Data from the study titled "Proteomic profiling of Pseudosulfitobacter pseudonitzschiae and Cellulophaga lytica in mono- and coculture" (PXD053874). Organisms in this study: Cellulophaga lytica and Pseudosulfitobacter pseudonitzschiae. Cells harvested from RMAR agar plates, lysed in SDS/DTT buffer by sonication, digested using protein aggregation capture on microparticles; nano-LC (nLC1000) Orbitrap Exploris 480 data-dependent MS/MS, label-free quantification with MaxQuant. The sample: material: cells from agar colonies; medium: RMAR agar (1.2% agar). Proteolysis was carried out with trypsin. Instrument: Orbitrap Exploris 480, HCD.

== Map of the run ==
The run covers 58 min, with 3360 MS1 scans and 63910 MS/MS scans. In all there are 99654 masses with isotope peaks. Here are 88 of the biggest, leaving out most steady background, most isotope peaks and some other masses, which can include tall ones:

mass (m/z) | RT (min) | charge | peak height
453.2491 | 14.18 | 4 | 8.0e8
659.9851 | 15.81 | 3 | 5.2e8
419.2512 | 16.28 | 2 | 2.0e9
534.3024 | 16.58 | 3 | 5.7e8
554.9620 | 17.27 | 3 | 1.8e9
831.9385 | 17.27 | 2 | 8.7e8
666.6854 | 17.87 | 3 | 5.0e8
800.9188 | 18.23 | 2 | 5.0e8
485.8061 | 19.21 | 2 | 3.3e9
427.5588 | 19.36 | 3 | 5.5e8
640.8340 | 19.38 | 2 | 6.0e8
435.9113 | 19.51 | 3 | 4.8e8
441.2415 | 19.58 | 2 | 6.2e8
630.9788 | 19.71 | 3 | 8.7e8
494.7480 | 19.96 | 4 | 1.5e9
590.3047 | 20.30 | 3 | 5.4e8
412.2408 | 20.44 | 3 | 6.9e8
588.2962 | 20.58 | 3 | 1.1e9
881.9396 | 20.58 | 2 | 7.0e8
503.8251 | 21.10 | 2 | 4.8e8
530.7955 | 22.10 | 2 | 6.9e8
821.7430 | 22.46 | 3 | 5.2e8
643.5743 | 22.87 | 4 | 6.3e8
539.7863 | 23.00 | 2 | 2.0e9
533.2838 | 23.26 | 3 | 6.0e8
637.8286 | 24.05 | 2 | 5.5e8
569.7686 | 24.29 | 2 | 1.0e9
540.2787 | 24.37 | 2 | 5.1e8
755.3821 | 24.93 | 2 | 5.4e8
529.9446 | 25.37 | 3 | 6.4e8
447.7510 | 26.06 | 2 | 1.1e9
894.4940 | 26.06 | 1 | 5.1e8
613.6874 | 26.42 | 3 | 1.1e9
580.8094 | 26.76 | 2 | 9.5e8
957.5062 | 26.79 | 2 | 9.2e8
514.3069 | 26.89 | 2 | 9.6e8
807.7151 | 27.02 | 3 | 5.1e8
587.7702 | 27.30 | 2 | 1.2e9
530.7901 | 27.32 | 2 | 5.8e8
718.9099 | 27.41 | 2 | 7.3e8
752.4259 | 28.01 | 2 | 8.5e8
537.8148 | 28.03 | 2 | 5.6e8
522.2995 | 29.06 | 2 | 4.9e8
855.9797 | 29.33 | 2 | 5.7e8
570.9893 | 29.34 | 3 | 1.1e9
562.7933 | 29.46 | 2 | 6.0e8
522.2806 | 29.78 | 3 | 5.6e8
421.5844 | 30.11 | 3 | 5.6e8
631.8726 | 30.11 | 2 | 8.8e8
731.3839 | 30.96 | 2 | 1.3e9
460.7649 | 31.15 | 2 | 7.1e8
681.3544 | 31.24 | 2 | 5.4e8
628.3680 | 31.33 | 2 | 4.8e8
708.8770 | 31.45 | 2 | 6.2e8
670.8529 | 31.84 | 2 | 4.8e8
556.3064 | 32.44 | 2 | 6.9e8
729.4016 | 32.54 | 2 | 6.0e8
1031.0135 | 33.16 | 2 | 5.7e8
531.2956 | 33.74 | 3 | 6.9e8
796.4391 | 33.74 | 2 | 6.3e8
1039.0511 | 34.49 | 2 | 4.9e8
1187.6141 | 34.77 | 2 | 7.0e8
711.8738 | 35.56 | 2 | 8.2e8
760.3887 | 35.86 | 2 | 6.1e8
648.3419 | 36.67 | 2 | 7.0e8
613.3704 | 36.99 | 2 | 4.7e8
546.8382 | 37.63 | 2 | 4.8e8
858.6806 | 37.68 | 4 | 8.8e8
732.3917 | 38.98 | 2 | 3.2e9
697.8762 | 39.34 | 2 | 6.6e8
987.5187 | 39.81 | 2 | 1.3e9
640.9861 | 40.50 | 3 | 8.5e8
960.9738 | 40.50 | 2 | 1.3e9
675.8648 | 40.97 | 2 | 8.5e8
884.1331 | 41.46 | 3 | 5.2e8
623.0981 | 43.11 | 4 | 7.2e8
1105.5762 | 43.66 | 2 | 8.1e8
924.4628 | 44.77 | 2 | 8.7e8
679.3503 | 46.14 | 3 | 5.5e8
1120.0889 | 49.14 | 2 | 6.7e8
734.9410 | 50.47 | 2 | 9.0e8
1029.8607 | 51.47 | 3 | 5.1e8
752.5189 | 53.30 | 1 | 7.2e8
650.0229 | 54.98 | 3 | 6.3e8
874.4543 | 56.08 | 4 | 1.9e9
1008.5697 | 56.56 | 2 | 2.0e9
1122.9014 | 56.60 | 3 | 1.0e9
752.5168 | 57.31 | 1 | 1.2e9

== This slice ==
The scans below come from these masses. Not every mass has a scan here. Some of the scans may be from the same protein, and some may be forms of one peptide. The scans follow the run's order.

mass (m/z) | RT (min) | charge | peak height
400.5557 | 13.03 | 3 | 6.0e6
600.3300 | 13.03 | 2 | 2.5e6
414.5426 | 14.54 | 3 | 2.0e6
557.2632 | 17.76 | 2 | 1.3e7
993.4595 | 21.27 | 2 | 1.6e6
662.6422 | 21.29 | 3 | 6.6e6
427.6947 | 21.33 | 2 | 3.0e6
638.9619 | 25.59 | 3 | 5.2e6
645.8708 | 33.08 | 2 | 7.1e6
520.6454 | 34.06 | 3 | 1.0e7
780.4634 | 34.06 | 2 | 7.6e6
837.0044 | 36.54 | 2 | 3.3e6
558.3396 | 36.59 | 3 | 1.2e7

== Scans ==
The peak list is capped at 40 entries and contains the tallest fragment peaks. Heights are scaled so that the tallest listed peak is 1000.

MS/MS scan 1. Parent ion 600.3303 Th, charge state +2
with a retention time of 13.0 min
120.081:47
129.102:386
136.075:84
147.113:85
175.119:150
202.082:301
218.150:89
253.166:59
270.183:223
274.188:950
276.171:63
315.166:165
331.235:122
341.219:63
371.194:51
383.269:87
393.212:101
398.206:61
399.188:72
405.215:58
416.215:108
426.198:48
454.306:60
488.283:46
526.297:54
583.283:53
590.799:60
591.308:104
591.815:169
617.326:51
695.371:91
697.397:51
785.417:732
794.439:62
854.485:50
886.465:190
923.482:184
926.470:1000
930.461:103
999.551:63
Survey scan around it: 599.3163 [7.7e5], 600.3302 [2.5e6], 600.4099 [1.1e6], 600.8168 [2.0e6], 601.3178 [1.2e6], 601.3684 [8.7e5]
Peptide call: IRGLQENDVR 90%
Source protein: Nucleotide modification associated domain-containing protein (Celly_2321, F0RGF0)
Fragment assignments: 175.119 [y1] | 253.166 [b2-NH3] | 274.188 [y2] | 276.171 [b5-NH3^2+] | 371.194 [int(LQE)] | 591.815 [p-NH3^2+] | 697.397 [b6] | 926.470 [b8] | 930.461 [y8]

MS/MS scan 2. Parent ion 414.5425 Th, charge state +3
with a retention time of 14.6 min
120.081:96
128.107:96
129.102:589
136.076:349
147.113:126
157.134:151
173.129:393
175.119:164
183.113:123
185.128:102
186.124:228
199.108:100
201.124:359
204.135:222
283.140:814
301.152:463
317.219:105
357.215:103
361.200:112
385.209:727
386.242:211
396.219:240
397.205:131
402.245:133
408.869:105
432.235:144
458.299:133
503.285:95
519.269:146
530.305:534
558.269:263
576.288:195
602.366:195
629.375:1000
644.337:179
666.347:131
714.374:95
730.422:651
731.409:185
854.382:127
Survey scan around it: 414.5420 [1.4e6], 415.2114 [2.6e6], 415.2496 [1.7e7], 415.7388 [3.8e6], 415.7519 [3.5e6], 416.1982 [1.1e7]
Peptide call: KMKDYGSAWR 99%
Source protein: Nucleotide modification associated domain-containing protein (Celly_2321, F0RGF0)
Fragment assignments: 136.076 [Y immonium] | 175.119 [y1] | 361.200 [y2] | 408.869 [p-NH3^3+] | 432.235 [y3] | 519.269 [y4] | 576.288 [y5] | 854.382 [y7]
Looks chimeric with: VTVQNLR [z=2] - 201.124 [b2] | 402.245 [y3] | 530.305 [y4] | 629.375 [y5] | 730.422 [y6]

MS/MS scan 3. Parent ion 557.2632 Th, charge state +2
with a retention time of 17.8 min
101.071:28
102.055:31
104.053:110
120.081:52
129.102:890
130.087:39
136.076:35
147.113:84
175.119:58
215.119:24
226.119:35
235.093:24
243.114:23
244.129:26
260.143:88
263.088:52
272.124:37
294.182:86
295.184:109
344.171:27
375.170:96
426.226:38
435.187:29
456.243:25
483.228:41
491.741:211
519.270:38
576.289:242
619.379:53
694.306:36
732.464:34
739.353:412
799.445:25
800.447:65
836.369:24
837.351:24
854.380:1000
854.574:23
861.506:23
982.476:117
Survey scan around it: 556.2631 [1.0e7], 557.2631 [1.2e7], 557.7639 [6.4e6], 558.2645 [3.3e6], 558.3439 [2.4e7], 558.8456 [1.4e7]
Compared with scan 2, the neutral mass is about 128.09 Da lighter. Recurring here: that scan's y1, y4, y5 and y7.
Peptide call: MKDYGSAWR 99%
Source protein: Nucleotide modification associated domain-containing protein (Celly_2321, F0RGF0)
Fragment assignments: 104.053 [M immonium] | 136.076 [Y immonium] | 175.119 [y1] | 243.114 [b2-NH3] | 244.129 [int(KD)] | 260.143 [b2] | 344.171 [y2-NH3] | 375.170 [b3] | 483.228 [y8-NH3^2+] | 491.741 [y8^2+] | 519.270 [y4] | 576.289 [y5] | 739.353 [y6] | 836.369 [y7-H2O] | 837.351 [y7-NH3] | 854.380 [y7] | 982.476 [y8]

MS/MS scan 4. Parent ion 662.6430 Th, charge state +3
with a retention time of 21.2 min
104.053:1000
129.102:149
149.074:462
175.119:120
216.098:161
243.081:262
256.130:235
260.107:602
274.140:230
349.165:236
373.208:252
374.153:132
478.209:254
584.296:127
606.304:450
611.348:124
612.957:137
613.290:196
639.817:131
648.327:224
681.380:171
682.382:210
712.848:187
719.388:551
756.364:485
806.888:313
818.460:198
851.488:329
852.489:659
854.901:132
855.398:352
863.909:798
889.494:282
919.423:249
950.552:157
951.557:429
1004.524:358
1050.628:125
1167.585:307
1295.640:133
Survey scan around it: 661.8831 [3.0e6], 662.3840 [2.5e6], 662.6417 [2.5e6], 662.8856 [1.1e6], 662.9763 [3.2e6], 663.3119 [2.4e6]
Peptide call: MQNTSEQYDAVIKEC[+71.0371]R 90%
Source protein: Nucleotide modification associated domain-containing protein (Celly_2321, F0RGF0)
Fragment assignments: 104.053 [M immonium] | 175.119 [y1] | 216.098 [int(NT)] | 243.081 [b2-NH3] | 260.107 [b2] | 349.165 [y2] | 374.153 [b3] | 478.209 [y3] | 584.296 [y9^2+] | 606.304 [y4] | 639.817 [y10-NH3^2+] | 648.327 [y10^2+] | 712.848 [y11^2+] | 719.388 [y5] | 756.364 [y12^2+] | 806.888 [y13^2+] | 818.460 [y6] | 854.901 [y14-H2O^2+] | 855.398 [y14-NH3^2+] | 863.909 [y14^2+] | 889.494 [y7] | 919.423 [y15-NH3^2+] | 1004.524 [y8] | 1167.585 [y9] | 1295.640 [y10]

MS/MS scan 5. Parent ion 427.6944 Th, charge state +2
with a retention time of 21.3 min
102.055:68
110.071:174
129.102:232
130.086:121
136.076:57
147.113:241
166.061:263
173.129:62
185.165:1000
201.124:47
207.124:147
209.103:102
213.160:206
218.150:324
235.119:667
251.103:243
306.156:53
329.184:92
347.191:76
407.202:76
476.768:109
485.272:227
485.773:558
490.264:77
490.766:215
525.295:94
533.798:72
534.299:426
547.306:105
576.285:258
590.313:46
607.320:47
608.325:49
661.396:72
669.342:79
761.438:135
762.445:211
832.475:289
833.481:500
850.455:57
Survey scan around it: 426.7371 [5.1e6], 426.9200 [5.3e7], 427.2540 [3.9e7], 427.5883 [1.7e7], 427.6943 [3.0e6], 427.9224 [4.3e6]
Peptide call: DYGSAWR 40%
Source protein: Nucleotide modification associated domain-containing protein (Celly_2321, F0RGF0), if the peptide is right
Fragment assignments: 136.076 [Y immonium] | 251.103 [a2] | 576.285 [y5]
Looks chimeric with: LVPHATLSIEAK [z=3] - 147.113 [y1] | 213.160 [b2] | 218.150 [y2] | 347.191 [y3] | 547.306 [y5] | 761.438 [y7] | 832.475 [y8]

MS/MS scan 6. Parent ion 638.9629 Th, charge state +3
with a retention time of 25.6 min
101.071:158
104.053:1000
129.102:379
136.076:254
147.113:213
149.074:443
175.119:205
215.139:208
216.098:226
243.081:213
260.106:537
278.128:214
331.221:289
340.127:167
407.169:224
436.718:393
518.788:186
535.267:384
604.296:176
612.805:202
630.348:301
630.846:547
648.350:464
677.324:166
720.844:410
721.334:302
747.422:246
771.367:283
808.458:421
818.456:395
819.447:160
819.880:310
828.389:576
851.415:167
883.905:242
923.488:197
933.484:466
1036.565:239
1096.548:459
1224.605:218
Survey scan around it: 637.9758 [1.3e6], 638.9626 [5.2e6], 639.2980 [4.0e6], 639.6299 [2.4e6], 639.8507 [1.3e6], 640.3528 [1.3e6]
Against scan 4, this peptide measures about 71.04 Da lighter. Shared peaks include that scan's b2 and y1. Shifted by that mass: scan 4's y2 to 278.128, y3 to 407.169, y4 to 535.267, y5 to 648.350, y6 to 747.422.
Peptide call: MQNTSEQYDAVIKECR 90%
Source protein: Nucleotide modification associated domain-containing protein (Celly_2321, F0RGF0)
Fragment assignments: 101.071 [Q immonium] | 104.053 [M immonium] | 136.076 [Y immonium] | 175.119 [y1] | 216.098 [int(NT)] | 243.081 [b2-NH3] | 260.106 [b2] | 278.128 [y2] | 407.169 [y3] | 535.267 [y4] | 604.296 [y10-NH3^2+] | 612.805 [y10^2+] | 648.350 [y5] | 677.324 [y11^2+] | 720.844 [y12^2+] | 747.422 [y6] | 771.367 [y13^2+] | 818.456 [y7] | 819.880 [y14-NH3^2+] | 828.389 [y14^2+] | 883.905 [y15-NH3^2+] | 933.484 [y8] | 1096.548 [y9] | 1224.605 [y10]

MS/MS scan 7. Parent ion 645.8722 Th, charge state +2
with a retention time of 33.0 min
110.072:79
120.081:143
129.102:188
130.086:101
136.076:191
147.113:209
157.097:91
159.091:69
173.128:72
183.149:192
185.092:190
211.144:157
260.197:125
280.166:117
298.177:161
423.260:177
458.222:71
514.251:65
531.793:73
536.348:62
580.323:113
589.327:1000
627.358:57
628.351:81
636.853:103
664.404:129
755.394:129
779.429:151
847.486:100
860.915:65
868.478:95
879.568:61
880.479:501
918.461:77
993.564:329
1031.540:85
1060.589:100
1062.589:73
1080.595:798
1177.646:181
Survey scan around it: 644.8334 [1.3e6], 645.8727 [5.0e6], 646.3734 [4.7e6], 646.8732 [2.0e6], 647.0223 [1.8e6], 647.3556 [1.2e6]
Peptide call: LPSLTDQIYIK 99%
Source protein: Nucleotide modification associated domain-containing protein (Celly_2321, F0RGF0)
Fragment assignments: 129.102 [y1-H2O] | 130.086 [y1-NH3] | 136.076 [Y immonium] | 147.113 [y1] | 157.097 [int(PS-CO)] | 183.149 [a2] | 185.092 [int(PS)] | 211.144 [b2] | 260.197 [y2] | 280.166 [b3-H2O] | 298.177 [b3] | 423.260 [y3] | 458.222 [int(LTDQ)] | 514.251 [int(PSLTD)] | 531.793 [y9-H2O^2+] | 536.348 [y4] | 580.323 [y10-H2O^2+] | 589.327 [y10^2+] | 664.404 [y5] | 755.394 [b7] | 779.429 [y6] | 868.478 [b8] | 880.479 [y7] | 993.564 [y8] | 1031.540 [b9] | 1062.589 [y9-H2O] | 1080.595 [y9] | 1177.646 [y10]

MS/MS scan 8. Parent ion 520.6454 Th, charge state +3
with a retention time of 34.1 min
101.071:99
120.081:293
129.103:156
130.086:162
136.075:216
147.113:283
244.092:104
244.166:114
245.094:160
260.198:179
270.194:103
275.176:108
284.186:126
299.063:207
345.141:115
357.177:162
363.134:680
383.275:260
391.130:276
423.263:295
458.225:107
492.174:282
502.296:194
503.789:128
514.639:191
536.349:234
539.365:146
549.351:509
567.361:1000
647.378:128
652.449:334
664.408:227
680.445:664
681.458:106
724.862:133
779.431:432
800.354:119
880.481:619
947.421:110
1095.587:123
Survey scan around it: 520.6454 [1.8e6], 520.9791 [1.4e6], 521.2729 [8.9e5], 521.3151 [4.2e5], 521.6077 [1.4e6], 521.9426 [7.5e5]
Relative to scan 7, this peptide measures about 269.18 Da heavier. Shared peaks include scan 7's y1, y2, y3, y4, y5, y6 and y7. Shifted by that mass: that scan's b3 to 567.361 (b5 here).
Peptide call: LRLPSLTDQIYIK 99%
Source protein: Nucleotide modification associated domain-containing protein (Celly_2321, F0RGF0)
Fragment assignments: 101.071 [Q immonium] | 129.103 [y1-H2O] | 130.086 [y1-NH3] | 136.075 [Y immonium] | 147.113 [y1] | 244.092 [int(DQ)] | 260.198 [y2] | 270.194 [b2] | 275.176 [b5-H2O^2+] | 284.186 [b5^2+] | 345.141 [int(TDQ)] | 357.177 [int(DQI)] | 383.275 [b3] | 423.263 [y3] | 458.225 [int(LTDQ)] | 503.789 [b9-H2O^2+] | 514.639 [p-H2O^3+] | 536.349 [y4] | 539.365 [a5] | 549.351 [b5-H2O] | 567.361 [b5] | 647.378 [y5-NH3] | 652.449 [a6] | 664.408 [y5] | 680.445 [b6] | 779.431 [y6] | 880.481 [y7]

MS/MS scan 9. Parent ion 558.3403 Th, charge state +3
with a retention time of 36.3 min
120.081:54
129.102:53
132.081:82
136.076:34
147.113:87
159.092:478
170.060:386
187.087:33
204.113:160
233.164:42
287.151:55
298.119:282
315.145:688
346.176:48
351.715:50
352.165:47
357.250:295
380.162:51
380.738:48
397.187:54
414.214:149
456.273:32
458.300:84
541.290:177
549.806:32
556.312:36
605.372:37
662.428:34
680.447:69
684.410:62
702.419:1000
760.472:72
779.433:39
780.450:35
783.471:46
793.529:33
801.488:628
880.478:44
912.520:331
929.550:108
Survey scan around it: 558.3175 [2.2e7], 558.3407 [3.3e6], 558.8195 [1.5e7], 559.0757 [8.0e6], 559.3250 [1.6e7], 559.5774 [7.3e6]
Against scan 8, the neutral mass is about 113.08 Da heavier. The peaks in common include that scan's y1, y6 and y7. Moved by the same mass: that scan's b5 to 680.447 (b6 here), b6 to 793.529 (b7 here).
Peptide call: ILRLPSLTDQIYIK 90%
Source protein: Nucleotide modification associated domain-containing protein (Celly_2321, F0RGF0)
Fragment assignments: 129.102 [y1-H2O] | 136.076 [Y immonium] | 147.113 [y1] | 662.428 [b6-H2O] | 680.447 [b6] | 779.433 [y6] | 793.529 [b7] | 880.478 [y7]

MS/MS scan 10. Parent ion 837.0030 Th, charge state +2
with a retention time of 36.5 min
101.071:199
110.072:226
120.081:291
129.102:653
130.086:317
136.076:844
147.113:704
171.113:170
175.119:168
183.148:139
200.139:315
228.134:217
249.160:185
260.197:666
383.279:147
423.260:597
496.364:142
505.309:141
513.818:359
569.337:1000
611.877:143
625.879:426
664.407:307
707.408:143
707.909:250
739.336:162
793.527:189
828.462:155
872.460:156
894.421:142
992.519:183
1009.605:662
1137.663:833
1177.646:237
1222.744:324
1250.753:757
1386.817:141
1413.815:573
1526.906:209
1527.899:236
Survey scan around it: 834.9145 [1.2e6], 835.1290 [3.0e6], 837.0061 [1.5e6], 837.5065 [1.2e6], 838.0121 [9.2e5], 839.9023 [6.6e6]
Compared with scan 8, this peptide measures about 113.08 Da heavier. Shared peaks include that scan's y1, y2, y3 and y5. Moved by the same mass: that scan's b2 to 383.279 (b3 here), b3 to 496.364 (b4 here), b6 to 793.527 (b7 here).
Peptide call: ILRLPSLTDQIYIK 99%
Source protein: Nucleotide modification associated domain-containing protein (Celly_2321, F0RGF0)
Fragment assignments: 101.071 [Q immonium] | 129.102 [y1-H2O] | 130.086 [y1-NH3] | 136.076 [Y immonium] | 147.113 [y1] | 260.197 [y2] | 383.279 [b3] | 423.260 [y3] | 496.364 [b4] | 505.309 [b9^2+] | 569.337 [b10^2+] | 625.879 [b11^2+] | 664.407 [y5] | 707.408 [b12^2+] | 793.527 [b7] | 1009.605 [b9] | 1137.663 [b10] | 1177.646 [y10] | 1250.753 [b11] | 1413.815 [b12] | 1526.906 [b13] | 1527.899 [b13 isotope]

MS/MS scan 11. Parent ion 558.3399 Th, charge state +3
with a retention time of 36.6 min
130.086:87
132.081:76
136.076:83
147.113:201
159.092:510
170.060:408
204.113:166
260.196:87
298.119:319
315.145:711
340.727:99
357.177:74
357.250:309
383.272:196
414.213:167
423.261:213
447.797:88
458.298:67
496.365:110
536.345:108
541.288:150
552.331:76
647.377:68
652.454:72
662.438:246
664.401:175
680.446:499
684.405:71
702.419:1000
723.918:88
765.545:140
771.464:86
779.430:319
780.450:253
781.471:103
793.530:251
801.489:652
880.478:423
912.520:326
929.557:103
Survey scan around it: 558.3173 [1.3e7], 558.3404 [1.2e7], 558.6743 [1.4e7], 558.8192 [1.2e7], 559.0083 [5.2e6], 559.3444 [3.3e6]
The same precursor as scan 9 and at about the same time. Recurring here: scan 9's b6, b7, y1, y6 and y7.
Peptide call: ILRLPSLTDQIYIK 99%
Source protein: Nucleotide modification associated domain-containing protein (Celly_2321, F0RGF0)
Fragment assignments: 130.086 [y1-NH3] | 136.076 [Y immonium] | 147.113 [y1] | 260.196 [y2] | 340.727 [b6^2+] | 357.177 [int(DQI)] | 383.272 [b3] | 423.261 [y3] | 447.797 [b8^2+] | 496.365 [b4] | 536.345 [y4] | 552.331 [p-H2O^3+] | 647.377 [y5-NH3] | 652.454 [a6] | 662.438 [b6-H2O] | 664.401 [y5] | 680.446 [b6] | 723.918 [y12^2+] | 779.430 [y6] | 793.530 [b7] | 880.478 [y7]

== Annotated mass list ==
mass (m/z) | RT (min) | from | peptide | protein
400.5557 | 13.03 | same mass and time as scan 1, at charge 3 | IRGLQENDVR | Nucleotide modification associated domain-containing protein (F0RGF0)
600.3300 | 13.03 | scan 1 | IRGLQENDVR | Nucleotide modification associated domain-containing protein (F0RGF0)
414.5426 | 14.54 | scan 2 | KMKDYGSAWR | Nucleotide modification associated domain-containing protein (F0RGF0)
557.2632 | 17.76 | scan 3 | MKDYGSAWR | Nucleotide modification associated domain-containing protein (F0RGF0)
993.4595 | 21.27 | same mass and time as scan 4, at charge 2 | MQNTSEQYDAVIKEC[+71.0371]R | Nucleotide modification associated domain-containing protein (F0RGF0)
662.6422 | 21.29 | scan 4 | MQNTSEQYDAVIKEC[+71.0371]R | Nucleotide modification associated domain-containing protein (F0RGF0)
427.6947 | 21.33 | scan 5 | DYGSAWR (only a guess) | Nucleotide modification associated domain-containing protein (F0RGF0), if the peptide is right
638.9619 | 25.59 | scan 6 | MQNTSEQYDAVIKECR | Nucleotide modification associated domain-containing protein (F0RGF0)
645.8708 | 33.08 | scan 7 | LPSLTDQIYIK | Nucleotide modification associated domain-containing protein (F0RGF0)
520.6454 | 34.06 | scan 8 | LRLPSLTDQIYIK | Nucleotide modification associated domain-containing protein (F0RGF0)
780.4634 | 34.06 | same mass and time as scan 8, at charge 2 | LRLPSLTDQIYIK | Nucleotide modification associated domain-containing protein (F0RGF0)
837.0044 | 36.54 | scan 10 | ILRLPSLTDQIYIK | Nucleotide modification associated domain-containing protein (F0RGF0)
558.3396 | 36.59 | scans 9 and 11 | ILRLPSLTDQIYIK | Nucleotide modification associated domain-containing protein (F0RGF0)

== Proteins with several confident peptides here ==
- Scans 1, 2, 3, 4, 6, 7, 8, 9, 10 and 11: 7 peptides of Nucleotide modification associated domain-containing protein (Celly_2321, F0RGF0). These scans cover residues 1-16, 22-45 and 49-58 of its 178 residues. Scan 5 may belong here too.